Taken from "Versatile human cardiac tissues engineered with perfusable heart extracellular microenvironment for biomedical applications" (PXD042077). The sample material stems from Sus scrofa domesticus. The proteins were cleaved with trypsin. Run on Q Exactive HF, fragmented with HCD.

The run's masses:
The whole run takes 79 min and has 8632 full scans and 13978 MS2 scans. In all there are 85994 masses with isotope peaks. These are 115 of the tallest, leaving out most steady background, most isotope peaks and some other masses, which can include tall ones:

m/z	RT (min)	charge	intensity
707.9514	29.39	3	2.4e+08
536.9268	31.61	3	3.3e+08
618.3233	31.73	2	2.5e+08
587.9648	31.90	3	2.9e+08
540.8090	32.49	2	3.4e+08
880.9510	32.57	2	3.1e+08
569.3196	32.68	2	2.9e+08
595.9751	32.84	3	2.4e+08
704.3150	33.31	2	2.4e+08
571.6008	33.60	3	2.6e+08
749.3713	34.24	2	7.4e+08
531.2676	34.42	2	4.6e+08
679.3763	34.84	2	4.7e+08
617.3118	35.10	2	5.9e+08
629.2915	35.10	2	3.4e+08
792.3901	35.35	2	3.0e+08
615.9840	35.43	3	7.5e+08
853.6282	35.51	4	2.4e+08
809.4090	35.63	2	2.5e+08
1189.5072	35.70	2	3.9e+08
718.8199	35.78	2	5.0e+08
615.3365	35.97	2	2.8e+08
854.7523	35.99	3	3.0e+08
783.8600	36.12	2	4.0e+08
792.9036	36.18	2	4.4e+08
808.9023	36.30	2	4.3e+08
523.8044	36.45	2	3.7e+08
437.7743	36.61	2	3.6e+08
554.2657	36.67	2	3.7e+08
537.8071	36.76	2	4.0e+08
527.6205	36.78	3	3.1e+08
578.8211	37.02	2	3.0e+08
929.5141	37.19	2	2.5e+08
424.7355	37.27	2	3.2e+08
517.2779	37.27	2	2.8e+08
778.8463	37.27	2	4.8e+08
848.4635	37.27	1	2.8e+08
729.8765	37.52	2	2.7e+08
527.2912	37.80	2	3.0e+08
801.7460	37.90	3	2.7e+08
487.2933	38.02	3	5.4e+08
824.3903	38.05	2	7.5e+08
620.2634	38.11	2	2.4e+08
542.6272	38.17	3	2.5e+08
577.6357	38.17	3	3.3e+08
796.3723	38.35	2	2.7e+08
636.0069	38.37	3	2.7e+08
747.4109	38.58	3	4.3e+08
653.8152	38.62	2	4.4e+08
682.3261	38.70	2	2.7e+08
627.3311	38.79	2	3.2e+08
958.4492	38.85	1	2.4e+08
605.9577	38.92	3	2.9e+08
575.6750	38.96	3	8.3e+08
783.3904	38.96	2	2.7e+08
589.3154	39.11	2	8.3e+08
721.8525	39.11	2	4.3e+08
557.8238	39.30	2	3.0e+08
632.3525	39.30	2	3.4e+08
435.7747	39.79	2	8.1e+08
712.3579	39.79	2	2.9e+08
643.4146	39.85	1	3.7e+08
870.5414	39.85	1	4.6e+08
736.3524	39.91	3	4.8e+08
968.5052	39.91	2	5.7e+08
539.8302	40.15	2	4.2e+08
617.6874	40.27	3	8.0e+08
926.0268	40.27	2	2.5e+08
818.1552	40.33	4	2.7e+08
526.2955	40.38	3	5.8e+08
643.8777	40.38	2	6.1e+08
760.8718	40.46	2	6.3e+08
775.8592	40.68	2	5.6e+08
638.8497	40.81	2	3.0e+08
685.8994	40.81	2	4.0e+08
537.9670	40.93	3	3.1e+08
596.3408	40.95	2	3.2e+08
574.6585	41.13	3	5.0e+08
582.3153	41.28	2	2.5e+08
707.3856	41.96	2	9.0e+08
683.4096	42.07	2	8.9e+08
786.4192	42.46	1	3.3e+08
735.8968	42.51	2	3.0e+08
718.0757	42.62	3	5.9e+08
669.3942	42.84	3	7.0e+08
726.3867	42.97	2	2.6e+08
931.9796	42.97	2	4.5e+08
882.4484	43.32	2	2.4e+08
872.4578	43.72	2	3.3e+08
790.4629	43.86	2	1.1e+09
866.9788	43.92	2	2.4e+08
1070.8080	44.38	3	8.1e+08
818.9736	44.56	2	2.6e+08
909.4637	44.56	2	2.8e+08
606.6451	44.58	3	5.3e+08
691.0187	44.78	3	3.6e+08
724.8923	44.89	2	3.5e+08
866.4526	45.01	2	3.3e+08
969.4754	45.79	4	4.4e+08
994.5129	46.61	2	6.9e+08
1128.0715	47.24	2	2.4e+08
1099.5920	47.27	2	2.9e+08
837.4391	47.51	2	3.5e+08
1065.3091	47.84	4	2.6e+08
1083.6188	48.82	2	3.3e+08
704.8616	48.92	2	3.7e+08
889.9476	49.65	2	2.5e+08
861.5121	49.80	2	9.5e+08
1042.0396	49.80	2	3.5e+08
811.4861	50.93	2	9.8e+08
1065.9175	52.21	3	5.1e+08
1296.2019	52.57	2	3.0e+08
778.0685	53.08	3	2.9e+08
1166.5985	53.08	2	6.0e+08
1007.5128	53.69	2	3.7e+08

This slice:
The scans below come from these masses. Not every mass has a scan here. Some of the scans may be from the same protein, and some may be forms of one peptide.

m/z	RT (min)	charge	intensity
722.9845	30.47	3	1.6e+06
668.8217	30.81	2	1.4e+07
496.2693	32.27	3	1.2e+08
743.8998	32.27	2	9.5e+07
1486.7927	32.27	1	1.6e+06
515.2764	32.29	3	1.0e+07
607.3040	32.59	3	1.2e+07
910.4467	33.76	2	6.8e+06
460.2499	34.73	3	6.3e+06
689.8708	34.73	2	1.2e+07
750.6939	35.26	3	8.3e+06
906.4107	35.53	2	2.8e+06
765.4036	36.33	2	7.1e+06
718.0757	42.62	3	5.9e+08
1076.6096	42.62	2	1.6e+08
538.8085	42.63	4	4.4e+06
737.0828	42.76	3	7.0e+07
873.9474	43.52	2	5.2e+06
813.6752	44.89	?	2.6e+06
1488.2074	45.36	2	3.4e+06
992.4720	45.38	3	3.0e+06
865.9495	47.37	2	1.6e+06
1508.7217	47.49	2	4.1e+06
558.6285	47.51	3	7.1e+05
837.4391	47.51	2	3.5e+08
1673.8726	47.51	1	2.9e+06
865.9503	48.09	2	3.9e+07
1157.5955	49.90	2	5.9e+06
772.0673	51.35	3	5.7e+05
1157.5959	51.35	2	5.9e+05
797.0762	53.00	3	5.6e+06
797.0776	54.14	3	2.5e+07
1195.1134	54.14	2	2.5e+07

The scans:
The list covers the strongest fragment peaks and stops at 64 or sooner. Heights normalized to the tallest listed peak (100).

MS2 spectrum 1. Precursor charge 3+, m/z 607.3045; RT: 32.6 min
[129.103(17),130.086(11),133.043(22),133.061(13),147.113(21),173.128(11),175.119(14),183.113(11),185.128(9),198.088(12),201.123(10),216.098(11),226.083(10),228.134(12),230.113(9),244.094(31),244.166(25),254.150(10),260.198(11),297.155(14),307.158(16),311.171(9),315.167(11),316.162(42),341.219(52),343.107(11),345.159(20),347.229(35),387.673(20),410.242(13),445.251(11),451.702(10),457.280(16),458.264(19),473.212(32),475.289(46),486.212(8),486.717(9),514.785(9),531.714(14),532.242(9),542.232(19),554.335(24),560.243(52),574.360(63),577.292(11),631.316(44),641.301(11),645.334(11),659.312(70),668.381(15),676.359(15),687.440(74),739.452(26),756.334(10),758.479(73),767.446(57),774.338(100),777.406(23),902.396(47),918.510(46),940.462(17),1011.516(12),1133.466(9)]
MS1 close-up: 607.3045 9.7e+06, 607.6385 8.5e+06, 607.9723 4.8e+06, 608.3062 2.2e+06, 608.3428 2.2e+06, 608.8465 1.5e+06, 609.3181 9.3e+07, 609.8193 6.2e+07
Explained peaks:
129.103	y1-H2O
130.086	y1-NH3
133.043	Imm-C(cam)
147.113	y1
173.128	internal SI-CO
183.113	internal SI-H2O
185.128	internal AL
198.088	internal QS-H2O
201.123	internal SI
216.098	internal QS
228.134	internal VQ
244.094	internal DQ
260.198	y2
297.155	internal VQS-H2O
315.167	internal VQS
341.219	internal LVQ
345.159	internal C(+57.02)AL
347.229	y3
387.673	b8^2
451.702	b9^2
457.280	y4-H2O
458.264	y4-NH3
473.212	b5
475.289	y4
514.785	y9-H2O^2
531.714	b10^2
542.232	b6-H2O
560.243	b6
574.360	y5
631.316	a7
641.301	b7-H2O
659.312	b7
687.440	y6
756.334	b8-H2O
758.479	y7
774.338	b8
902.396	b9
918.510	y8
1133.466	b11
Proposed peptide: GSRGDSVDQC(+57.02)ALVQSIK
Conf.: 99%
From: Collagen alpha-3(VI) chain (COL6A3, A0A8D0XST9)

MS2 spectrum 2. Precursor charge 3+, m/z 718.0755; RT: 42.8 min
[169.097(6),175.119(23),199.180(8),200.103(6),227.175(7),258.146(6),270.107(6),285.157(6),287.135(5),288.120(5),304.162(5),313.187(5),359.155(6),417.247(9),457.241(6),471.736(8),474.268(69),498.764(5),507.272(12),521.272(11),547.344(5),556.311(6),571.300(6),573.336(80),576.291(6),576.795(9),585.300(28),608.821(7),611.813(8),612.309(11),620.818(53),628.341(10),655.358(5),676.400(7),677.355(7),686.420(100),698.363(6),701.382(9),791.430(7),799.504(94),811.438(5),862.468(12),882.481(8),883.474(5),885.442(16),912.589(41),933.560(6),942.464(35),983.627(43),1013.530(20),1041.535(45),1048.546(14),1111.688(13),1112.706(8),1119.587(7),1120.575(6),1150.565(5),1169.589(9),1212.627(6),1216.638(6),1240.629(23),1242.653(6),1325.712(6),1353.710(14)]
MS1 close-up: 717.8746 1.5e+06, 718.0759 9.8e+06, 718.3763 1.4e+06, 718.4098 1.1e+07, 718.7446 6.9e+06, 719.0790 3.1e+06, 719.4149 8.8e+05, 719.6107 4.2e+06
Explained peaks:
175.119	y1
199.180	internal LI-CO
200.103	internal QA
227.175	internal LI
270.107	b3-H2O
285.157	internal GVQ
287.135	y2-NH3
288.120	b3
304.162	y2
313.187	internal QAL
359.155	b4
417.247	y3
457.241	y4-NH3
471.736	b9^2
474.268	y4
521.272	b10^2
547.344	y10-H2O^2
556.311	y5-NH3
573.336	y5
576.291	b11-H2O^2
585.300	b11^2
611.813	b12-H2O^2
612.309	b12-NH3^2
620.818	b12^2
628.341	b6
677.355	b13^2
686.420	y6
799.504	y7
885.442	b8
912.589	y8
942.464	b9
983.627	y9
1041.535	b10
1111.688	y10
1169.589	b11
1212.627	a12
1240.629	b12
1325.712	a13
1353.710	b13
Proposed peptide: ASEALRQEGVQALILVGLER
Conf.: 99%
From: Collagen alpha-3(VI) chain (COL6A3, A0A8D0XST9)

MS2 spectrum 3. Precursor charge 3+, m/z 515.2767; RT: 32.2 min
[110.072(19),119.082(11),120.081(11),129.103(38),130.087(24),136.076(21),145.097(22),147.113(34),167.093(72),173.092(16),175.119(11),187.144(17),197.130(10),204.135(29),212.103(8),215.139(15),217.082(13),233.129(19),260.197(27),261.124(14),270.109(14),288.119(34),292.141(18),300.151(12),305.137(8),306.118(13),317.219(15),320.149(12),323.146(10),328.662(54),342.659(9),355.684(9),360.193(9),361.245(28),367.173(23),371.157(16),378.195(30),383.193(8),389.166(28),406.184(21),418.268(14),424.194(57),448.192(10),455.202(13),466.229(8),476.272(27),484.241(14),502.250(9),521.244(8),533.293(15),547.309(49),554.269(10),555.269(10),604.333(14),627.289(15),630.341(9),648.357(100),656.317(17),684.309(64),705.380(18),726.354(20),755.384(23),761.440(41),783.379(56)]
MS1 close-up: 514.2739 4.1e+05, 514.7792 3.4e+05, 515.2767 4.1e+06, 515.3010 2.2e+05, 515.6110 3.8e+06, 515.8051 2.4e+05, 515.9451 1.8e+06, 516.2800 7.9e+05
Explained peaks:
110.072	Imm-H
129.103	y1-H2O
130.087	y1-NH3
136.076	Imm-Y
145.097	internal TA-CO
147.113	y1
173.092	internal TA
187.144	internal LT-CO
197.130	internal LT-H2O
215.139	internal LT
217.082	internal DT
260.197	y2
261.124	b4^2
270.109	b2-NH3
288.119	internal TAD
342.659	b5^2
360.193	internal PYV
361.245	y3
389.166	internal TADT
406.184	b3-H2O
424.194	b3
476.272	y4
521.244	b4
547.309	y5
630.341	y6-H2O
648.357	y6
656.317	a5
684.309	b5
755.384	a6
761.440	y7
783.379	b6
Proposed peptide: (+57.02)-TQHPYVLTADTLK
Conf.: 45%
Alternative assignments: TQH(+57.02)PYVLTADTLK, 30%
The site of the modification is ambiguous.
From: Collagen alpha-3(VI) chain (COL6A3, A0A8D0XST9), if the peptide is right

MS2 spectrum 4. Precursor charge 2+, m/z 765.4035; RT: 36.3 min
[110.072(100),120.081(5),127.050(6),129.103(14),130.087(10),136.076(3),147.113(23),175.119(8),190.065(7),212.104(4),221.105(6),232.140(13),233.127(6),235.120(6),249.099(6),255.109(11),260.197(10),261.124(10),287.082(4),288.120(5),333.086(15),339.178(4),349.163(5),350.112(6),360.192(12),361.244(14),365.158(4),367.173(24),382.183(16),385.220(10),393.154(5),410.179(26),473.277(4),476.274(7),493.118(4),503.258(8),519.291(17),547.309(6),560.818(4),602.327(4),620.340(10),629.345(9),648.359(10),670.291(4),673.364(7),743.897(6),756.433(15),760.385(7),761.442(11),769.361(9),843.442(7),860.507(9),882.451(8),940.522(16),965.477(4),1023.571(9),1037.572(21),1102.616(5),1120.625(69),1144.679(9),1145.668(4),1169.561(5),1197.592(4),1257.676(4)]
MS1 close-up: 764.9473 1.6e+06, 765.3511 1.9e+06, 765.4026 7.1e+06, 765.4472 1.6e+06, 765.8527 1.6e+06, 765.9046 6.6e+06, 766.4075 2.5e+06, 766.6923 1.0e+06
Explained peaks:
110.072	Imm-H
129.103	y1-H2O
130.087	y1-NH3
136.076	Imm-Y
147.113	y1
233.127	internal PY-CO
235.120	internal HP
255.109	b2-H2O
260.197	y2
261.124	internal PY
288.120	internal TAD
360.192	internal PYV
361.244	y3
382.183	a3
393.154	b3-NH3
410.179	b3
473.277	internal PYVL
476.274	y4
547.309	y5
560.818	y10^2
620.340	y11-H2O^2
629.345	y11^2
648.359	y6
670.291	b5
761.442	y7
769.361	b6
860.507	y8
882.451	b7
965.477	b8-H2O
1023.571	y9
1102.616	y10-H2O
1120.625	y10
1169.561	b10
1257.676	y11
Proposed peptide: (+43.01)-TQHPYVLTADTLK
Conf.: 85%
From: Collagen alpha-3(VI) chain (COL6A3, A0A8D0XST9)

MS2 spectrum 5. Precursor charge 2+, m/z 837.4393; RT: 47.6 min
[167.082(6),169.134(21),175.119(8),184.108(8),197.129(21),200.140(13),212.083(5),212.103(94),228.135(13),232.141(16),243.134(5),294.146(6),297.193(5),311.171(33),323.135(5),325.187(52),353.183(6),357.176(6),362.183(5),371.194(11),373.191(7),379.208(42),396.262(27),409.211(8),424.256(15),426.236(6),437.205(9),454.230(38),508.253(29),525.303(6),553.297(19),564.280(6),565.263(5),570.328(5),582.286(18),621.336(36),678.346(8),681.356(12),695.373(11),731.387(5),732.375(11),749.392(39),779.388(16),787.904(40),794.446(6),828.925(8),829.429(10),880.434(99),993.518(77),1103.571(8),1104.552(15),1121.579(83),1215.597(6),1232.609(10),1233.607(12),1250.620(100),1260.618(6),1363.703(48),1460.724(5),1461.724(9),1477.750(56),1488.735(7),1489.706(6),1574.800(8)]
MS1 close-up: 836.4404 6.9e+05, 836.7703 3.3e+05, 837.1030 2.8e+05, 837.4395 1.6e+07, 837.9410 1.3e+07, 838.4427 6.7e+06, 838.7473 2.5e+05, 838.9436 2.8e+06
Explained peaks:
169.134	a2
175.119	y1
184.108	internal PN-CO
197.129	b2
200.140	internal NL-CO
212.103	internal PN
228.135	internal NL
232.141	y2
243.134	internal LE
294.146	b3-NH3
311.171	b3
325.187	internal PNL
353.183	internal LEQ-H2O
357.176	internal NLE
362.183	y3-NH3
371.194	internal LEQ
373.191	internal QLM
379.208	y3
396.262	a4
424.256	b4
454.230	internal PNLE
508.253	y4
525.303	a5
553.297	b5
582.286	internal PNLEQ
621.336	y5
681.356	b6
695.373	internal PNLEQL
731.387	y6-H2O
732.375	y6-NH3
749.392	y6
779.388	y13-NH3^2
787.904	y13^2
794.446	b7
828.925	precursor-NH3^2
829.429	precursor-NH3^2 iso1
880.434	y7
993.518	y8
1103.571	y9-H2O
1104.552	y9-NH3
1121.579	y9
1232.609	y10-H2O
1233.607	y10-H2O iso1
1250.620	y10
1363.703	y11
1460.724	y12-NH3
1461.724	y12-NH3 iso1
1477.750	y12
1574.800	y13
Proposed peptide: VPNLEQLMQLEFGR
Conf.: 99%
From: Collagen alpha-3(VI) chain (COL6A3, A0A8D0XST9)

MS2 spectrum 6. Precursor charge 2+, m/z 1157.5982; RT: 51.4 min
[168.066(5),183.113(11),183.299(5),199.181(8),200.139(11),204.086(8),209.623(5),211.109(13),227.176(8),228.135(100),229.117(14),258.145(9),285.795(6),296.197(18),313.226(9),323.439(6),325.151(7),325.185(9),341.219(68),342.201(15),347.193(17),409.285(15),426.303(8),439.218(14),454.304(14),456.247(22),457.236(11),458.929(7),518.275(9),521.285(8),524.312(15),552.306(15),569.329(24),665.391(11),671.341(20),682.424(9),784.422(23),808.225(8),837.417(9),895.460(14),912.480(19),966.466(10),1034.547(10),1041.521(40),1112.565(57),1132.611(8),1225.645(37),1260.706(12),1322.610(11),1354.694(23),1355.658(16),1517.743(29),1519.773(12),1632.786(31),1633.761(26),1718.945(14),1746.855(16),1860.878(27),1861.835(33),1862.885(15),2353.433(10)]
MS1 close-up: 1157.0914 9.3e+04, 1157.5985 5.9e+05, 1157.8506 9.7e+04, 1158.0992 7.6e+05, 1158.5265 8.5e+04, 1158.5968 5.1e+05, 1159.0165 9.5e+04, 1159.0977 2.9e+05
Explained peaks:
199.181	internal LL-CO
200.139	a2
211.109	b2-NH3
227.176	internal LL
228.135	b2
229.117	internal LD
258.145	y2-H2O
313.226	a3
325.151	internal LD(-18.01)N
341.219	b3
342.201	internal LLD
347.193	y3
454.304	b4
456.247	internal NLLD
552.306	b5-NH3
569.329	b5
665.391	b6-NH3
671.341	y6
682.424	b6
784.422	y7
895.460	y8-NH3
912.480	y8
1041.521	y9
1112.565	y10
1225.645	y11
1354.694	y12
1517.743	y13
1632.786	y14
1860.878	y16
Proposed peptide: LNLLDLDYELAEQLD(-18.01)NIAEK
Conf.: 85%
From: Collagen alpha-3(VI) chain (COL6A3, A0A8D0XST9)

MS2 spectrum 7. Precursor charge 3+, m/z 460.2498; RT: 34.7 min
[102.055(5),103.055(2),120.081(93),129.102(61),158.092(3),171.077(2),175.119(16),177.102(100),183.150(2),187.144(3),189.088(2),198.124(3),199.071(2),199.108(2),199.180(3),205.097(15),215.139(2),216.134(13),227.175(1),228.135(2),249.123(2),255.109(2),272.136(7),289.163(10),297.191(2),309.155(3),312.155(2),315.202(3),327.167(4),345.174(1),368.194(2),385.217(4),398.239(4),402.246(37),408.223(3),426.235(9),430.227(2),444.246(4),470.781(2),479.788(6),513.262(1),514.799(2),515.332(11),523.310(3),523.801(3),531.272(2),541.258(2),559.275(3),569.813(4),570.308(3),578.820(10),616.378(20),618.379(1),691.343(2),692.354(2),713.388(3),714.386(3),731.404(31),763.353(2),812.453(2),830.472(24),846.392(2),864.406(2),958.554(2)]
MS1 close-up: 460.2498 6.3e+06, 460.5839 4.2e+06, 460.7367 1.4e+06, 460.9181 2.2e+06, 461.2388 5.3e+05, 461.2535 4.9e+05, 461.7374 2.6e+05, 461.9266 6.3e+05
Explained peaks:
102.055	Imm-E
120.081	Imm-F
158.092	y1-NH3
175.119	y1
177.102	a2
187.144	internal TI-CO
198.124	internal SK-H2O
199.180	internal IL-CO
205.097	b2
215.139	internal TI
216.134	internal SK
227.175	internal IL
228.135	internal LN
272.136	y2-NH3
289.163	y2
297.191	internal SKV-H2O
315.202	internal SKV
327.167	internal ESK-H2O
345.174	internal ESK
385.217	y3-NH3
402.246	y3
430.227	internal SKVD
444.246	internal ESKV
470.781	y8-H2O^2
479.788	y8^2
515.332	y4
578.820	y10-H2O^2
616.378	y5
713.388	y6-H2O
731.404	y6
830.472	y7
846.392	b8-H2O
864.406	b8
Proposed peptide: GFESKVDTILNR
Conf.: 99%
From: Collagen alpha-3(VI) chain (COL6A3, A0A8D0XST9)

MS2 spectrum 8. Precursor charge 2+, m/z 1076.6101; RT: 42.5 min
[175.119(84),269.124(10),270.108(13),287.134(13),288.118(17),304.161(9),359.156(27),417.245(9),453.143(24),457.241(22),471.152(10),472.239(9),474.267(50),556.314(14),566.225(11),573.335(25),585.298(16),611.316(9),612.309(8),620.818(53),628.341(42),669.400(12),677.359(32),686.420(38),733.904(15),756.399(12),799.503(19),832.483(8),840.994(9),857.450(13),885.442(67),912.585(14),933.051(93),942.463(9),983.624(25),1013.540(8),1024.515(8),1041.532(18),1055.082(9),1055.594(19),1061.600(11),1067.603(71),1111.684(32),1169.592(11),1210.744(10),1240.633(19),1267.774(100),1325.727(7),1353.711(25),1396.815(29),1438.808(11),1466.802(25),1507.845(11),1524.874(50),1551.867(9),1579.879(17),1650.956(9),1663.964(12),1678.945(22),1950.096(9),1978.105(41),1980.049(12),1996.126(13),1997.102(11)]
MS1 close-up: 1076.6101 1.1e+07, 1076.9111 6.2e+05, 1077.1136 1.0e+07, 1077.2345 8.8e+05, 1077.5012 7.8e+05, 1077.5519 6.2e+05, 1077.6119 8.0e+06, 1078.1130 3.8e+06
Same neutral mass as scan 2, at another charge and at about the same time. Recurring here: that scan's y3, y4, y5, y6, y7, y8, y9 and y10.
Explained peaks:
175.119	y1
270.108	b3-H2O
287.134	y2-NH3
288.118	b3
304.161	y2
359.156	b4
417.245	y3
457.241	y4-NH3
472.239	b5
474.267	y4
556.314	y5-NH3
573.335	y5
585.298	b11^2
611.316	b6-NH3
612.309	b12-NH3^2
620.818	b12^2
628.341	b6
677.359	b13^2
686.420	y6
733.904	b14^2
756.399	b7
799.503	y7
832.483	y15-NH3^2
840.994	y15^2
857.450	a8
885.442	b8
912.585	y8
933.051	y17^2
942.463	b9
983.624	y9
1013.540	a10
1041.532	b10
1067.603	precursor-H2O^2
1111.684	y10
1169.592	b11
1210.744	y11
1240.633	b12
1267.774	y12
1353.711	b13
1396.815	y13
1438.808	a14
1466.802	b14
1507.845	y14-NH3
1524.874	y14
1579.879	b15
1650.956	a16
1678.945	b16
1950.096	a19
1978.105	b19
Proposed peptide: ASEALRQEGVQALILVGLER
Conf.: 99%
From: Collagen alpha-3(VI) chain (COL6A3, A0A8D0XST9)

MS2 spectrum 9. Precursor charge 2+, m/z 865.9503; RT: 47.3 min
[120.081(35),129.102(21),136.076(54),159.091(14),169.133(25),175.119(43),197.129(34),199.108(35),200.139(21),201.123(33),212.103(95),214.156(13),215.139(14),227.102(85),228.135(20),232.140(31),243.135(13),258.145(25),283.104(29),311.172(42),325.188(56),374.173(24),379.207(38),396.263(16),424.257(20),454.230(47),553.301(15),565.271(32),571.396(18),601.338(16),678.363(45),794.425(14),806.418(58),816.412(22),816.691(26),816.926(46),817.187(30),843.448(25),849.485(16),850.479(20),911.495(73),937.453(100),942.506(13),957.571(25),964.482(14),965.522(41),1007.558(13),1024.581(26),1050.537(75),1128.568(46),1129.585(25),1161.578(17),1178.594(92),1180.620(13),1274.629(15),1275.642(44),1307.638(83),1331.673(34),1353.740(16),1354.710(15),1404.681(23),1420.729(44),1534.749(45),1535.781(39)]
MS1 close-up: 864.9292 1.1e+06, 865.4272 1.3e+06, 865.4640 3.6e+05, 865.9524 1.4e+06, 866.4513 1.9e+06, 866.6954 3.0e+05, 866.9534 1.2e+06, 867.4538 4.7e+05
Compared with scan 5, the neutral mass is about 57.02 Da heavier. Shared peaks include that scan's b2, b3, b4, b5, y1, y2 and y3. Moved by the same mass: that scan's y4 to 565.271, y5 to 678.363, y6 to 806.418, y7 to 937.453, y8 to 1050.537.
Explained peaks:
120.081	Imm-F
169.133	a2
175.119	y1
197.129	b2
200.139	internal NL-CO
212.103	internal PN
215.139	internal LE-CO
228.135	internal NL
232.140	y2
243.135	internal LE
311.172	b3
325.188	internal PNL
379.207	y3
396.263	a4
424.257	b4
454.230	internal PNLE
553.301	b5
565.271	y4
678.363	y5
794.425	b7
806.418	y6
816.412	y13^2
937.453	y7
1050.537	y8
1161.578	y9-NH3
1178.594	y9
1307.638	y10
1420.729	y11
1534.749	y12
Proposed peptide: VPNLEQLMQLE(+57.02)FGR
Conf.: 90%
From: Collagen alpha-3(VI) chain (COL6A3, A0A8D0XST9)

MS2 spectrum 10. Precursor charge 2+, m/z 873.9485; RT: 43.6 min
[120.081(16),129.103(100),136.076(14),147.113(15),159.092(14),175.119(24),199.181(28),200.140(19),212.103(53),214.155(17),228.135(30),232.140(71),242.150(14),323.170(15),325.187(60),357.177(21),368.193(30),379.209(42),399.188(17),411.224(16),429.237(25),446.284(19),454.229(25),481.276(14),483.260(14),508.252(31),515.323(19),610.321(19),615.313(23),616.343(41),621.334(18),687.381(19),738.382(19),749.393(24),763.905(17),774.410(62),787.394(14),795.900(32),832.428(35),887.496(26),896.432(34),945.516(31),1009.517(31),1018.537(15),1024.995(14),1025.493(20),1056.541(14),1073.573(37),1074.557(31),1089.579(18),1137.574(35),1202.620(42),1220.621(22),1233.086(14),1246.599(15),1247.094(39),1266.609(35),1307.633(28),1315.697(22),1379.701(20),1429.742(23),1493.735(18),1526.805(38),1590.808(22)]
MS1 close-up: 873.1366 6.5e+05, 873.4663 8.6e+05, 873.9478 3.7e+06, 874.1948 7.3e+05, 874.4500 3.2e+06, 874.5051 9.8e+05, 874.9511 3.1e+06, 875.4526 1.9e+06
Relative to scan 9, this peptide measures about 16.00 Da heavier. Shared peaks include that scan's y1, y2 and y3.
Explained peaks:
120.081	Imm-F
129.103	a1
175.119	y1
232.140	y2
325.187	internal PNL
357.177	internal NLE
368.193	b3
379.209	y3
454.229	internal PNLE
481.276	b4
508.252	y4
610.321	b5
621.334	y5
738.382	b6
749.393	y6
763.905	y13-CH4SO^2
787.394	y13-NH3^2
795.900	y13^2
832.428	y7-CH4SO
896.432	y7
945.516	y8-CH4SO
1009.517	y8
1073.573	y9-CH4SO
1137.574	y9
1202.620	y10-CH4SO
1266.609	y10
1315.697	y11-CH4SO
1379.701	y11
1429.742	y12-CH4SO
1493.735	y12
1526.805	y13-CH4SO
1590.808	y13
Proposed peptide: (+57.02)-VPNLEQLM(+15.99)QLEFGR
Conf.: 90%
From: Collagen alpha-3(VI) chain (COL6A3, A0A8D0XST9)

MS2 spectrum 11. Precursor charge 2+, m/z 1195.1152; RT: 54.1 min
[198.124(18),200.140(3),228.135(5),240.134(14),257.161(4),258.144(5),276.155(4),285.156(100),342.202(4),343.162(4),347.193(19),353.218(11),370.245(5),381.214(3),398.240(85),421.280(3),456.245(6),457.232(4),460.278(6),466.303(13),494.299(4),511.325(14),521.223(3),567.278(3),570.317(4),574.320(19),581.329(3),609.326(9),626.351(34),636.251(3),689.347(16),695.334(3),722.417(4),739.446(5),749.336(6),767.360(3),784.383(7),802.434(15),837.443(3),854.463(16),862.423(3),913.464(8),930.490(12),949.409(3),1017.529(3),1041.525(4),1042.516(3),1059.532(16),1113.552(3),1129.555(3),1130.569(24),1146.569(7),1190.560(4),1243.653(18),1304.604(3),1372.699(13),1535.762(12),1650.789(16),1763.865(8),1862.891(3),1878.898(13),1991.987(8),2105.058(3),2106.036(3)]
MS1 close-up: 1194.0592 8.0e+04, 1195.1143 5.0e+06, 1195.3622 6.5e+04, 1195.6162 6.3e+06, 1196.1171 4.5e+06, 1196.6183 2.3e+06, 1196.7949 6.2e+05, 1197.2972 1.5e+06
Explained peaks:
200.140	internal NL-CO
228.135	internal NL
257.161	a2
258.144	y2-H2O
276.155	y2
285.156	b2
342.202	internal LLD
343.162	internal LDN
347.193	y3
370.245	a3
381.214	b3-NH3
398.240	b3
456.245	internal NLLD
457.232	internal LDLD
460.278	y4
494.299	b4-NH3
511.325	b4
521.223	internal LDYE
574.320	y5
609.326	b5-NH3
626.351	b5
689.347	y6
802.434	y7
837.443	b7-NH3
854.463	b7
913.464	y8-NH3
930.490	y8
1017.529	b8
1041.525	y9-H2O
1042.516	y9-NH3
1059.532	y9
1113.552	y10-NH3
1130.569	y10
1146.569	b9
1243.653	y11
1372.699	y12
1535.762	y13
1650.789	y14
1763.865	y15
1878.898	y16
1991.987	y17
2105.058	y18
Proposed peptide: (+57.02)-LNLLDLDYELAEQLDNIAEK
Conf.: 40%
From: Collagen alpha-3(VI) chain (COL6A3, A0A8D0XST9), if the peptide is right

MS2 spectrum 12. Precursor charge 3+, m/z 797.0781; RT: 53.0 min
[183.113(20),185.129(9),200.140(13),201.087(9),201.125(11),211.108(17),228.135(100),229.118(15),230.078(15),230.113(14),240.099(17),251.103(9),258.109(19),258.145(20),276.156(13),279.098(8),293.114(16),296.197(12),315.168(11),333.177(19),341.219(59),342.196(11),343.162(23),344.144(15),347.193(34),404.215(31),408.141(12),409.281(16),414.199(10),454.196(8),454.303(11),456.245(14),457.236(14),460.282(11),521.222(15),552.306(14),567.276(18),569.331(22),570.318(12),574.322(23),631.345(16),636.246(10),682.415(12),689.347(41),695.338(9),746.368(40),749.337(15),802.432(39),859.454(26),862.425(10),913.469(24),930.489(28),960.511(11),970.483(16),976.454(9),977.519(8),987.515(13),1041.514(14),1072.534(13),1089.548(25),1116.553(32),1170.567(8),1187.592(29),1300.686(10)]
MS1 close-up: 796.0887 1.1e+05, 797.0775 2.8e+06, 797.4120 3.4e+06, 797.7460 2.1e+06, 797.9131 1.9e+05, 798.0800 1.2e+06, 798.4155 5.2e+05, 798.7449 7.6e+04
Explained peaks:
185.129	internal LA
200.140	a2
201.087	internal AE
201.125	internal LD-CO
211.108	b2-NH3
228.135	b2
229.118	internal LD
230.078	internal DN
230.113	internal AE(+57.02)-CO
240.099	internal AE(+57.02)-H2O
251.103	internal DY-CO
258.109	internal AE(+57.02)
258.145	y2-H2O
276.156	y2
279.098	internal DY
293.114	internal YE
341.219	b3
343.162	internal LDN
344.144	internal DLD
347.193	y3
408.141	internal DYE
414.199	internal DNIA
454.303	b4
456.245	internal NLLD
457.236	y8-NH3^2
460.282	y4
521.222	internal LDYE
552.306	b5-NH3
569.331	b5
574.322	y5
682.415	b6
689.347	y6
802.432	y7
913.469	y8-NH3
930.489	y8
960.511	b8
1089.548	b9
1116.553	y9
1170.567	y10-NH3
1187.592	y10
1300.686	y11
Proposed peptide: LNLLDLDYELAE(+57.02)QLDNIAEK
Conf.: 45%
Alternative assignments: LNLLDLDYELAEQLD(+57.02)NIAEK, 20%; LNLLDLDYELAEQLDNIAE(+57.02)K, 5%
The site of the modification is ambiguous.
From: Collagen alpha-3(VI) chain (COL6A3, A0A8D0XST9), if the peptide is right

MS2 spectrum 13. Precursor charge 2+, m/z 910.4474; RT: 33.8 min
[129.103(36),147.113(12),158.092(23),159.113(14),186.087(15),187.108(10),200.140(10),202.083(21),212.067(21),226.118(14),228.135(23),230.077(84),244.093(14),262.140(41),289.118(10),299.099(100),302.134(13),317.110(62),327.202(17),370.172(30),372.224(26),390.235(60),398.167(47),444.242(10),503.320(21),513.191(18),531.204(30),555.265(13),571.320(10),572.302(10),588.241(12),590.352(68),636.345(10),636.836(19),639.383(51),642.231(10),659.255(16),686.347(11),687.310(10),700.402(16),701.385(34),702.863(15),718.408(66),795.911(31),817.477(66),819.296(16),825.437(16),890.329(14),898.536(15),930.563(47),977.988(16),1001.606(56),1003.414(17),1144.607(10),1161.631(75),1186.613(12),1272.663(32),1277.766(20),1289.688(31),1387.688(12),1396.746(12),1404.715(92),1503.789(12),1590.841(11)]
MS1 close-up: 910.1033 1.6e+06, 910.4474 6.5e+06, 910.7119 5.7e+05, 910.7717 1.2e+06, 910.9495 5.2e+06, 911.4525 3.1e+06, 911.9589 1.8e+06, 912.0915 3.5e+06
Explained peaks:
129.103	y1-H2O
147.113	y1
159.113	internal SV-CO
187.108	internal SV
200.140	internal VQ-CO
202.083	a2
212.067	b2-H2O
228.135	internal VQ
230.077	b2
244.093	internal DQ
262.140	y2
299.099	b3-H2O
302.134	internal DSV
317.110	b3
372.224	y3-H2O
390.235	y3
398.167	b4-H2O
503.320	y4
513.191	b5-H2O
531.204	b5
590.352	y5
636.345	y11-H2O^2
636.836	y11-NH3^2
642.231	b6-NH3
700.402	y6-H2O
701.385	y6-NH3
702.863	y12^2
718.408	y6
795.911	y14^2
817.477	y7
819.296	b7
890.329	b8
930.563	y8
1001.606	y9
1003.414	b9
1144.607	y10-NH3
1161.631	y10
1272.663	y11-NH3
1289.688	y11
1387.688	y12-NH3
1404.715	y12
1503.789	y13
Proposed peptide: (+57.02)-GDSVDQC(+57.02)ALVQSIKDK
Conf.: 70%
From: Collagen alpha-3(VI) chain (COL6A3, A0A8D0XST9), if the peptide is right

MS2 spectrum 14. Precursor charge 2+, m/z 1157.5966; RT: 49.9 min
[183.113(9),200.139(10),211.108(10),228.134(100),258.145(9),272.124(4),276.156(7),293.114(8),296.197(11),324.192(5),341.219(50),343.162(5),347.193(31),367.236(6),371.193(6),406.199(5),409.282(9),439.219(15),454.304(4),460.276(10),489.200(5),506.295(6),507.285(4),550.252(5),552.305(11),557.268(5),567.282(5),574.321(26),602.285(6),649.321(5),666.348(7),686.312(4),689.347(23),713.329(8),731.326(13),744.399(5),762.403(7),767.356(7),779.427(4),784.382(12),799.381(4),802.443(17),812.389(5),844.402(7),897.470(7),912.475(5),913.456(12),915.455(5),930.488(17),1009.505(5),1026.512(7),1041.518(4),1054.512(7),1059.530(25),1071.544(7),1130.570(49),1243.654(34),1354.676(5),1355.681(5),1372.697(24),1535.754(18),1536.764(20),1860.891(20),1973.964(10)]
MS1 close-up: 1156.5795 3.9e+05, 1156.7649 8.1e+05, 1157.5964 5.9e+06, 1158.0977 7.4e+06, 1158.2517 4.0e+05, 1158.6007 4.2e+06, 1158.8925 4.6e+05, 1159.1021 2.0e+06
Same precursor as scan 6. A modification may sit on another residue here, which would move the fragments between the two sites. Recurring here: scan 6's b2, b3, b4, y3 and y16.
Explained peaks:
200.139	a2
211.108	b2-NH3
228.134	b2
258.145	y2-H2O
276.156	y2
293.114	internal YE
324.192	b3-NH3
341.219	b3
343.162	internal LDN
347.193	y3
371.193	internal EQL
406.199	internal YEL
439.219	internal LDLD(-18.01)
454.304	b4
460.276	y4
489.200	internal DLD(-18.01)Y
552.305	b5-NH3
557.268	y10-NH3^2
574.321	y5
689.347	y6
762.403	b7-NH3
779.427	b7
912.475	y8-H2O
913.456	y8-NH3
930.488	y8
1041.518	y9-H2O
1054.512	b9-NH3
1059.530	y9
1071.544	b9
1130.570	y10
1243.654	y11
1354.676	y12-H2O
1355.681	y12-NH3
1372.697	y12
1535.754	y13
1536.764	y13 iso1
1860.891	y16
1973.964	y17
Proposed peptide: LNLLDLD(-18.01)YELAEQLDNIAEK
Conf.: 70%
Alternative assignments: LNLLD(-18.01)LDYELAEQLDNIAEK, 15%
The site of the modification is ambiguous.
From: Collagen alpha-3(VI) chain (COL6A3, A0A8D0XST9)

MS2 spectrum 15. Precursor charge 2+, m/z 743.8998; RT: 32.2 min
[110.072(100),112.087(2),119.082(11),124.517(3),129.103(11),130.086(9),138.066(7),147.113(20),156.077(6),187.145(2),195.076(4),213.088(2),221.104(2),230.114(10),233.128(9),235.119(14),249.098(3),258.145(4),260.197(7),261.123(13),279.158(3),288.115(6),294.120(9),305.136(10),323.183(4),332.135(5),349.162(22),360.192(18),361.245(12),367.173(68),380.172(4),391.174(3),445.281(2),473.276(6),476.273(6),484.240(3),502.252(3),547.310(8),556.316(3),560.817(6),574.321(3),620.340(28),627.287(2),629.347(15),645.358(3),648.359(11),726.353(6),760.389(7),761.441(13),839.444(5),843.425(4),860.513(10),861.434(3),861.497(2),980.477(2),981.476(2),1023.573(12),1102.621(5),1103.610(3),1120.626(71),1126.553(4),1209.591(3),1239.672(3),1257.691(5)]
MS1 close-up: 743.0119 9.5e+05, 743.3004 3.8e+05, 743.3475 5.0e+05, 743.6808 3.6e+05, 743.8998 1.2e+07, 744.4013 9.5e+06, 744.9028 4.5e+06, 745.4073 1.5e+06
Relative to scan 4, the neutral mass is about 43.01 Da lighter. Shared peaks include scan 4's y6, y7, y8, y9, y10, y10^2, y11 and y11^2. Shifted by that mass: scan 4's b3 to 367.173, b5 to 627.287, b6 to 726.353, b7 to 839.444, b10 to 1126.553.
Explained peaks:
110.072	Imm-H
129.103	y1-H2O
130.086	y1-NH3
147.113	y1
213.088	b2-NH3
230.114	b2
233.128	internal PY-CO
235.119	internal HP
260.197	y2
261.123	internal PY
349.162	b3-H2O
360.192	internal PYV
361.245	y3
367.173	b3
473.276	internal PYVL
476.273	y4
547.310	y5
560.817	y10^2
574.321	internal PYVLT
620.340	y11-H2O^2
627.287	b5
629.347	y11^2
645.358	internal PYVLTA
648.359	y6
726.353	b6
761.441	y7
839.444	b7
860.513	y8
1023.573	y9
1102.621	y10-H2O
1120.626	y10
1126.553	b10
1209.591	b11-H2O
1239.672	y11-H2O
1257.691	y11
Proposed peptide: TQHPYVLTADTLK
Conf.: 99%
From: Collagen alpha-3(VI) chain (COL6A3, A0A8D0XST9)

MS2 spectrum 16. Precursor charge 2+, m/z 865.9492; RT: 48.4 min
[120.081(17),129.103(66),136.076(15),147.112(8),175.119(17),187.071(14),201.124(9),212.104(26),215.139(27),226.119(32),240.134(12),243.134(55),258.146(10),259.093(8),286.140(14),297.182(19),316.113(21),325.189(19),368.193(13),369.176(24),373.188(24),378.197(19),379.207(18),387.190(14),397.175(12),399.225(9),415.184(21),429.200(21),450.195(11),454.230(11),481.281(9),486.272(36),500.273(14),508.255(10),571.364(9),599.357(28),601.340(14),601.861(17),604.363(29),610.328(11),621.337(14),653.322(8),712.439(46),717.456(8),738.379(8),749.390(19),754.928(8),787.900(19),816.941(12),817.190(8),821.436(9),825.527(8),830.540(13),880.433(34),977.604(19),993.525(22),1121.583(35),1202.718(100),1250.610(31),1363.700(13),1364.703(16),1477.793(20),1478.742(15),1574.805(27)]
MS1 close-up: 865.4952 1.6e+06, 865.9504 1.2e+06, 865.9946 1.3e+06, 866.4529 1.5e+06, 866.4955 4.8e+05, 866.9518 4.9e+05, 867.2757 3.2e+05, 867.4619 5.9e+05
Against scan 5, the neutral mass is about 57.02 Da heavier. Recurring here: scan 5's y6, y7, y8, y9, y10, y11, y13 and y13^2. Moved by the same mass: that scan's b3 to 368.193, b4 to 481.281, b5 to 610.328, b6 to 738.379.
Explained peaks:
120.081	Imm-F
129.103	a1
175.119	y1
325.189	internal PNL
368.193	b3
373.188	internal QLM
379.207	y3
454.230	internal PNLE
481.281	b4
486.272	internal LMQL
508.255	y4
610.328	b5
621.337	y5
738.379	b6
749.390	y6
787.900	y13^2
880.433	y7
993.525	y8
1121.583	y9
1250.610	y10
1363.700	y11
1364.703	y11 iso1
1574.805	y13
Proposed peptide: (+57.02)-VPNLEQLMQLEFGR
Conf.: 90%
From: Collagen alpha-3(VI) chain (COL6A3, A0A8D0XST9)

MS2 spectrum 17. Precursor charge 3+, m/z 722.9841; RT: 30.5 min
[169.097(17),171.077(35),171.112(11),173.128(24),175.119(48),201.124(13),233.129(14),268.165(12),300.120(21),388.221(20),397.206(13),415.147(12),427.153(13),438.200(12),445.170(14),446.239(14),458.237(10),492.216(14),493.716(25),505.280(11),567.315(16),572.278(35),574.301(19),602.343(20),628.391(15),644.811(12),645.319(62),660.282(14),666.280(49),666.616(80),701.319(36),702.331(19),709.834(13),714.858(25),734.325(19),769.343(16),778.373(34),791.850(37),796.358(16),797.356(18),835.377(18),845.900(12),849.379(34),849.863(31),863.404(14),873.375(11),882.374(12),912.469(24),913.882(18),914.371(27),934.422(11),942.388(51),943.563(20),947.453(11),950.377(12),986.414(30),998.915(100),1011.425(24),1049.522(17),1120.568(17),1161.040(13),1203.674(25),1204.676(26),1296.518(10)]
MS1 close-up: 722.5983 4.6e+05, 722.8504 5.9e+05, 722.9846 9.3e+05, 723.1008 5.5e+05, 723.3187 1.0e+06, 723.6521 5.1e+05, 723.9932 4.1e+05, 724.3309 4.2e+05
Explained peaks:
171.112	b2
175.119	y1
300.120	internal P(+15.99)GE
415.147	internal P(+15.99)GED
458.237	y4
493.716	y10^2
572.278	y6
666.280	y19^3
666.616	y19^3 iso1
701.319	y7
791.850	y15^2
873.375	y9
913.882	y17^2
942.388	y18^2
986.414	y10
998.915	y19^2
Proposed peptide: GIP(+15.99)GEDGYRGYP(+15.99)GDEGGPGER
Conf.: 70%
From: Collagen alpha-3(VI) chain (COL6A3, A0A8D0XST9), if the peptide is right

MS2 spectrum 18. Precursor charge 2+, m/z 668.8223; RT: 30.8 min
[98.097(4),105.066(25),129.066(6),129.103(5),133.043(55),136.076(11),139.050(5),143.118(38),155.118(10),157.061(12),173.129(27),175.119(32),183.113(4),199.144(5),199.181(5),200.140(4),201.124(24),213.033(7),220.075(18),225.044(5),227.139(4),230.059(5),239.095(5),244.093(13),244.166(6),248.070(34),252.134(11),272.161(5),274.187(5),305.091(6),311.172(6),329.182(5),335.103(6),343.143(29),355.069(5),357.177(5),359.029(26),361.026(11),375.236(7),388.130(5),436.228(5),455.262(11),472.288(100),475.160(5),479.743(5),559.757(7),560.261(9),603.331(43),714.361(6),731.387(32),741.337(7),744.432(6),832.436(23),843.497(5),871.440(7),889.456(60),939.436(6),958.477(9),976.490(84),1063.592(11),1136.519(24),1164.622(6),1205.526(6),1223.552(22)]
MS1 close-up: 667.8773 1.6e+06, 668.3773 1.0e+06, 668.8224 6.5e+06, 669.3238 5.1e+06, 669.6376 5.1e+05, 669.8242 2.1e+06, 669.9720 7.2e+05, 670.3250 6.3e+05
Explained peaks:
133.043	Imm-C(cam)
173.129	a2
175.119	y1
183.113	b2-H2O
201.124	b2
220.075	internal SC(+57.02)-CO
230.059	internal SC(+57.02)-H2O
248.070	internal SC(+57.02)
274.187	y2
305.091	internal C(+57.02)SG
335.103	internal SC(+57.02)S
343.143	b3-H2O
375.236	y3
436.228	y8-H2O^2
455.262	y4-NH3
472.288	y4
479.743	y9-H2O^2
559.757	y10-H2O^2
560.261	y10-H2O^2 iso1
603.331	y5
714.361	y6-NH3
731.387	y6
832.436	y7
871.440	y8-H2O
889.456	y8
958.477	y9-H2O
976.490	y9
1136.519	y10
1223.552	y11
Proposed peptide: ISC(+57.02)SGTQMPTVR
Conf.: 99%
From: Collagen alpha-3(VI) chain (COL6A3, A0A8D0XST9)

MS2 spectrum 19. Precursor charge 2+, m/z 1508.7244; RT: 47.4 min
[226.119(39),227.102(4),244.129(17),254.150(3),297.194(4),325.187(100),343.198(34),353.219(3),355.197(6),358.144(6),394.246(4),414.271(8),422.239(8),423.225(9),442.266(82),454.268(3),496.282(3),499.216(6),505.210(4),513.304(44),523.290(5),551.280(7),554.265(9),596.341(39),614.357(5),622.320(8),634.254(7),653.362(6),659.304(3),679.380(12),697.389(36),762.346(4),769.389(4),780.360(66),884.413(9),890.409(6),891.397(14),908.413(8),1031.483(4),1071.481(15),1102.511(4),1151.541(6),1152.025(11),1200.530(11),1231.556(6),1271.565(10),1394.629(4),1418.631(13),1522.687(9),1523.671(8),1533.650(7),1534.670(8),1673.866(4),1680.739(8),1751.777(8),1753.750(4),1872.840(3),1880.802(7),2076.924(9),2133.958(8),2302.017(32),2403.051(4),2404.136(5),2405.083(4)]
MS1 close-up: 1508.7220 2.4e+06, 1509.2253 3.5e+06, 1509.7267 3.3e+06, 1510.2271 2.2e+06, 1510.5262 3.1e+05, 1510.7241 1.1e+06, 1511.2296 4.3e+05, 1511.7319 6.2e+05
Explained peaks:
226.119	b2-H2O
227.102	internal PE
244.129	b2
254.150	internal GPV
325.187	b3-H2O
343.198	b3
358.144	internal PEM
414.271	a4
422.239	internal PAGPV
423.225	y3
442.266	b4
505.210	internal PEMF
513.304	b5
551.280	internal PAGPVE
554.265	y4
596.341	b6-H2O
614.357	b6
634.254	internal PEMFE
659.304	internal PVEAFD
697.389	b7-H2O
762.346	y6-H2O
780.360	y6
890.409	y7-H2O
891.397	y7-NH3
908.413	y7
1071.481	y8
1151.541	y20^2
1200.530	y9
1271.565	y10
1418.631	y11
1533.650	y12
1680.739	y13
1751.777	y14
1880.802	y15
2076.924	y17
2133.958	y18
2302.017	y20
2403.051	y21
Proposed peptide: (+57.02)-VSVVATTPAGPVEAFDFAEYQPEMFEK
Conf.: 75%
From: Collagen alpha-3(VI) chain (COL6A3, A0A8D0XST9), if the peptide is right

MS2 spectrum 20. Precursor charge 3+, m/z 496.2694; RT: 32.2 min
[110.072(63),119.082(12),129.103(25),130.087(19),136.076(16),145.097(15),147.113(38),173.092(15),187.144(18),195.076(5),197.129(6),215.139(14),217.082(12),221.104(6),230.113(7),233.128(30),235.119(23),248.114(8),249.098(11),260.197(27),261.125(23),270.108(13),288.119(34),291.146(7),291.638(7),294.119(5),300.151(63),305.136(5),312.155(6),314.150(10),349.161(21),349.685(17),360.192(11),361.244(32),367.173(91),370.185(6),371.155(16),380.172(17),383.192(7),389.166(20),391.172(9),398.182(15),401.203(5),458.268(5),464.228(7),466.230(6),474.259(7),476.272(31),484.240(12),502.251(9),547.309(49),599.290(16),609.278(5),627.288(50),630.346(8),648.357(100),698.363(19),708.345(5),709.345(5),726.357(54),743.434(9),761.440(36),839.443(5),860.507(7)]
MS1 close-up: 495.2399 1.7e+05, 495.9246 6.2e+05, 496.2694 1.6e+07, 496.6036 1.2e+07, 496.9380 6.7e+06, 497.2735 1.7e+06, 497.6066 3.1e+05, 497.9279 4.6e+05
Same neutral mass as scan 15, in a different charge state and at about the same time. The peaks in common include that scan's y1, y2, y3, y4, y5, y6, y7 and y8.
Explained peaks:
110.072	Imm-H
129.103	y1-H2O
130.087	y1-NH3
136.076	Imm-Y
145.097	internal TA-CO
147.113	y1
173.092	internal TA
187.144	internal LT-CO
197.129	internal LT-H2O
215.139	internal LT
217.082	internal DT
230.113	b2
233.128	internal PY-CO
235.119	internal HP
260.197	y2
261.125	internal PY
270.108	internal TAD-H2O
288.119	internal TAD
314.150	b5^2
349.161	b3-H2O
360.192	internal PYV
361.244	y3
367.173	b3
389.166	internal TADT
398.182	internal HPY
401.203	internal LTAD
464.228	b4
476.272	y4
547.309	y5
599.290	a5
609.278	b5-H2O
627.288	b5
630.346	y6-H2O
648.357	y6
698.363	a6
708.345	b6-H2O
726.357	b6
743.434	y7-H2O
761.440	y7
839.443	b7
860.507	y8
Proposed peptide: TQHPYVLTADTLK
Conf.: 99%
From: Collagen alpha-3(VI) chain (COL6A3, A0A8D0XST9)

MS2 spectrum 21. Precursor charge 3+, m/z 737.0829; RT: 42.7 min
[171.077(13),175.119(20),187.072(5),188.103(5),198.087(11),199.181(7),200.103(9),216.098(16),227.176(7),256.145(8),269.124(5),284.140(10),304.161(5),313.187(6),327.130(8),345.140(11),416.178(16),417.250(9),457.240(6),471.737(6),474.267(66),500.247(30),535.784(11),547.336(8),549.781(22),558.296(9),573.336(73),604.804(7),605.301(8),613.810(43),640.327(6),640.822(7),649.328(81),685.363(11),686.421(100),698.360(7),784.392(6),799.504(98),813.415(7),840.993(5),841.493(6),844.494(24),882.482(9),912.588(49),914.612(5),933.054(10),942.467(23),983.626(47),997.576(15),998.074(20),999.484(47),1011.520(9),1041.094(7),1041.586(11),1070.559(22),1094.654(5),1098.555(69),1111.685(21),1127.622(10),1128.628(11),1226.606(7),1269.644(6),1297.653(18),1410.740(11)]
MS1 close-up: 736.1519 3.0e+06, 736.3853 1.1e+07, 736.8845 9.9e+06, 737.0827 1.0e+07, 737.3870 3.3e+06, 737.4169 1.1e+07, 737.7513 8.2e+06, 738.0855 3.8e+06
Relative to scan 8, this peptide measures about 57.02 Da heavier. Recurring here: that scan's y5, y6, y7, y8, y9, y10, y15^2 and y17^2. Shifted by that mass: scan 8's b3 to 345.140, b4 to 416.178, b6 to 685.363, b7 to 813.415, b8 to 942.467.
Explained peaks:
175.119	y1
187.072	internal EG
188.103	a2
198.087	b2-H2O
199.181	internal LI-CO
200.103	internal QA
216.098	b2
227.176	internal LI
304.161	y2
313.187	internal QAL
327.130	b3-H2O
345.140	b3
416.178	b4
417.250	y3
457.240	y4-NH3
471.737	b8^2
474.267	y4
500.247	b9^2
547.336	y10-H2O^2
549.781	b10^2
573.336	y5
604.804	b11-H2O^2
605.301	b11-NH3^2
613.810	b11^2
640.327	b12-H2O^2
649.328	b12^2
685.363	b6
686.421	y6
799.504	y7
813.415	b7
840.993	y15^2
841.493	y15^2 iso1
912.588	y8
933.054	y17^2
942.467	b8
983.626	y9
997.576	y18^2
998.074	y18^2 iso1
999.484	b9
1041.094	y19^2
1070.559	a10
1094.654	y10-NH3
1098.555	b10
1111.685	y10
1226.606	b11
1297.653	b12
1410.740	b13
Proposed peptide: (+57.02)-ASEALRQEGVQALILVGLER
Conf.: 80%
From: Collagen alpha-3(VI) chain (COL6A3, A0A8D0XST9), if the peptide is right

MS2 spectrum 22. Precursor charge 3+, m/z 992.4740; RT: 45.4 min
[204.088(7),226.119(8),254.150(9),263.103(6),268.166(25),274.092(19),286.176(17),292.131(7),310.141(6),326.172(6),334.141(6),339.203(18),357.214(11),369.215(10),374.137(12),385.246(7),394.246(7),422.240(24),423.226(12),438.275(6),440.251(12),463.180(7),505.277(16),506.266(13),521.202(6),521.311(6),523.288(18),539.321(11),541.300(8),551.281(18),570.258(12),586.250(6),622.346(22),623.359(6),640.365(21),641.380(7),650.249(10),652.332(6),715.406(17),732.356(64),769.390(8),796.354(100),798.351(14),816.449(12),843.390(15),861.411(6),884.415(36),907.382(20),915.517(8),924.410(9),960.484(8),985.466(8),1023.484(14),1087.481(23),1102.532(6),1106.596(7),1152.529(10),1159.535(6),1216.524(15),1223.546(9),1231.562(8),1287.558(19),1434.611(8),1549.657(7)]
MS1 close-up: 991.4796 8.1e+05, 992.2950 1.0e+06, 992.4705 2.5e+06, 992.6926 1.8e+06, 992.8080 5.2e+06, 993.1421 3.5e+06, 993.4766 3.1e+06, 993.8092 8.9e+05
Explained peaks:
226.119	internal PAG
254.150	internal GPV
268.166	b3-H2O
286.176	b3
326.172	internal PVE
334.141	internal AFD
357.214	internal SVVA
374.137	internal PEM(+15.99)
385.246	b4
422.240	internal PAGPV
423.226	y3
438.275	b5-H2O
463.180	internal EAFD
506.266	y4-CH4SO
539.321	b6-H2O
551.281	internal PAGPVE
570.258	y4
640.365	b7-H2O
650.249	internal PEM(+15.99)FE
732.356	y6-CH4SO
796.354	y6
907.382	y7-NH3
924.410	y7
1023.484	y8-CH4SO
1087.481	y8
1152.529	y9-CH4SO
1159.535	y20^2
1216.524	y9
1287.558	y10
1434.611	y11
1549.657	y12
Proposed peptide: VSVVATTPAGPVEAFDFAEYQPEM(+15.99)FEK
Conf.: 90%
From: Collagen alpha-3(VI) chain (COL6A3, A0A8D0XST9)

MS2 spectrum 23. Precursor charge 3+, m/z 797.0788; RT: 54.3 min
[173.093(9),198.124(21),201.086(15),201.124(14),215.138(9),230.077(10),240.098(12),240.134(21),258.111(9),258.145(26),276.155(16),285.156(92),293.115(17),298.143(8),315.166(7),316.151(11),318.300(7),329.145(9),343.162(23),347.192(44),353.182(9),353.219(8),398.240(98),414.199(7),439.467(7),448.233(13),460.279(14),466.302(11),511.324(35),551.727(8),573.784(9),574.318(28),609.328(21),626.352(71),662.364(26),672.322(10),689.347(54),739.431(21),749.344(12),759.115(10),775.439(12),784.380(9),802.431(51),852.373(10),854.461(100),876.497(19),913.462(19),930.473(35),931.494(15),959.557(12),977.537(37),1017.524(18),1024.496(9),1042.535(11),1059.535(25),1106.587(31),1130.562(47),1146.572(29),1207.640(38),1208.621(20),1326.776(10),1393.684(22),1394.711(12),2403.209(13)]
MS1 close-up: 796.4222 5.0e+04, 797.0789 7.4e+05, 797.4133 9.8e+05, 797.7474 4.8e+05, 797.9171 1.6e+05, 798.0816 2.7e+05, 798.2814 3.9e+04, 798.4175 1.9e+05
Explained peaks:
173.093	internal AE-CO
201.086	internal AE
230.077	internal DN
240.098	internal EQ-H2O
258.111	internal EQ
258.145	y2-H2O
276.155	y2
285.156	b2
293.115	internal YE
329.145	internal AEQ
343.162	internal LDN
347.192	y3
398.240	b3
414.199	internal DNIA
460.279	y4
511.324	b4
574.318	y5
609.328	b5-NH3
626.352	b5
672.322	y6-NH3
689.347	y6
739.431	b6
802.431	y7
854.461	b7
913.462	y8-NH3
1017.524	b8
1059.535	y9
1130.562	y10
1146.572	b9
Proposed peptide: (+57.02)-LNLLDLDYELAEQLDNIAEK
Conf.: 75%
From: Collagen alpha-3(VI) chain (COL6A3, A0A8D0XST9), if the peptide is right

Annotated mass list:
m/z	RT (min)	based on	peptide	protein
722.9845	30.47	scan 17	GIP(+15.99)GEDGYRGYP(+15.99)GDEGGPGER (uncertain)	COL6A3, if the peptide is right
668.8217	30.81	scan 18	ISC(+57.02)SGTQMPTVR	COL6A3
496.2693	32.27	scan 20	TQHPYVLTADTLK	COL6A3
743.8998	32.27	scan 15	TQHPYVLTADTLK	COL6A3
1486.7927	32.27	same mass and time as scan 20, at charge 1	TQHPYVLTADTLK	COL6A3
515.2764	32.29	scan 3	(+57.02)-TQHPYVLTADTLK (only a guess)	COL6A3, if the peptide is right
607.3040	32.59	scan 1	GSRGDSVDQC(+57.02)ALVQSIK	COL6A3
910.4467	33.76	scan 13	(+57.02)-GDSVDQC(+57.02)ALVQSIKDK (uncertain)	COL6A3, if the peptide is right
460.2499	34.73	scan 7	GFESKVDTILNR	COL6A3
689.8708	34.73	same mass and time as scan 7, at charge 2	GFESKVDTILNR	COL6A3
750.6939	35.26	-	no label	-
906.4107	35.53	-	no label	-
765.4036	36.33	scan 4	(+43.01)-TQHPYVLTADTLK	COL6A3
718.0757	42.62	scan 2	ASEALRQEGVQALILVGLER	COL6A3
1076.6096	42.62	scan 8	ASEALRQEGVQALILVGLER	COL6A3
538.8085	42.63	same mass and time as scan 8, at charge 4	ASEALRQEGVQALILVGLER	COL6A3
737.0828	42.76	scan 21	(+57.02)-ASEALRQEGVQALILVGLER (uncertain)	COL6A3, if the peptide is right
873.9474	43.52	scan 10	(+57.02)-VPNLEQLM(+15.99)QLEFGR	COL6A3
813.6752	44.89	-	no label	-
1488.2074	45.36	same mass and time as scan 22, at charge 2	VSVVATTPAGPVEAFDFAEYQPEM(+15.99)FEK	COL6A3
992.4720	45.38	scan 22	VSVVATTPAGPVEAFDFAEYQPEM(+15.99)FEK	COL6A3
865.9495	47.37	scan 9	VPNLEQLMQLE(+57.02)FGR	COL6A3
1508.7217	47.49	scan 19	(+57.02)-VSVVATTPAGPVEAFDFAEYQPEMFEK (uncertain)	COL6A3, if the peptide is right
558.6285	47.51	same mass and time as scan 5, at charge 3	VPNLEQLMQLEFGR	COL6A3
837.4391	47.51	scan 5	VPNLEQLMQLEFGR	COL6A3
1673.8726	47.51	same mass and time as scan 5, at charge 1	VPNLEQLMQLEFGR	COL6A3
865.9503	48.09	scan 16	(+57.02)-VPNLEQLMQLEFGR	COL6A3
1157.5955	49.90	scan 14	LNLLDLD(-18.01)YELAEQLDNIAEK (site uncertain)	COL6A3
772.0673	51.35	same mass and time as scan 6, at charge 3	LNLLDLDYELAEQLD(-18.01)NIAEK	COL6A3
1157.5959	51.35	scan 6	LNLLDLDYELAEQLD(-18.01)NIAEK	COL6A3
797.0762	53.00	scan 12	LNLLDLDYELAE(+57.02)QLDNIAEK (only a guess)	COL6A3, if the peptide is right
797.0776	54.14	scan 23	(+57.02)-LNLLDLDYELAEQLDNIAEK (uncertain)	COL6A3, if the peptide is right
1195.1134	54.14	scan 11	(+57.02)-LNLLDLDYELAEQLDNIAEK (only a guess)	COL6A3, if the peptide is right

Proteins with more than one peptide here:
- Scans 1, 2, 4, 5, 6, 7, 8, 9, 10, 14, 15, 16, 18, 20 and 22: 8 peptides of Collagen alpha-3(VI) chain (COL6A3, A0A8D0XST9). These scans cover residues 1856-1867, 1874-1912, 1918-1930, 1964-1997, 2007-2026 and 2367-2383 of its 3191 residues. Scans 3, 11, 12, 13, 17, 19, 21 and 23 may belong here too.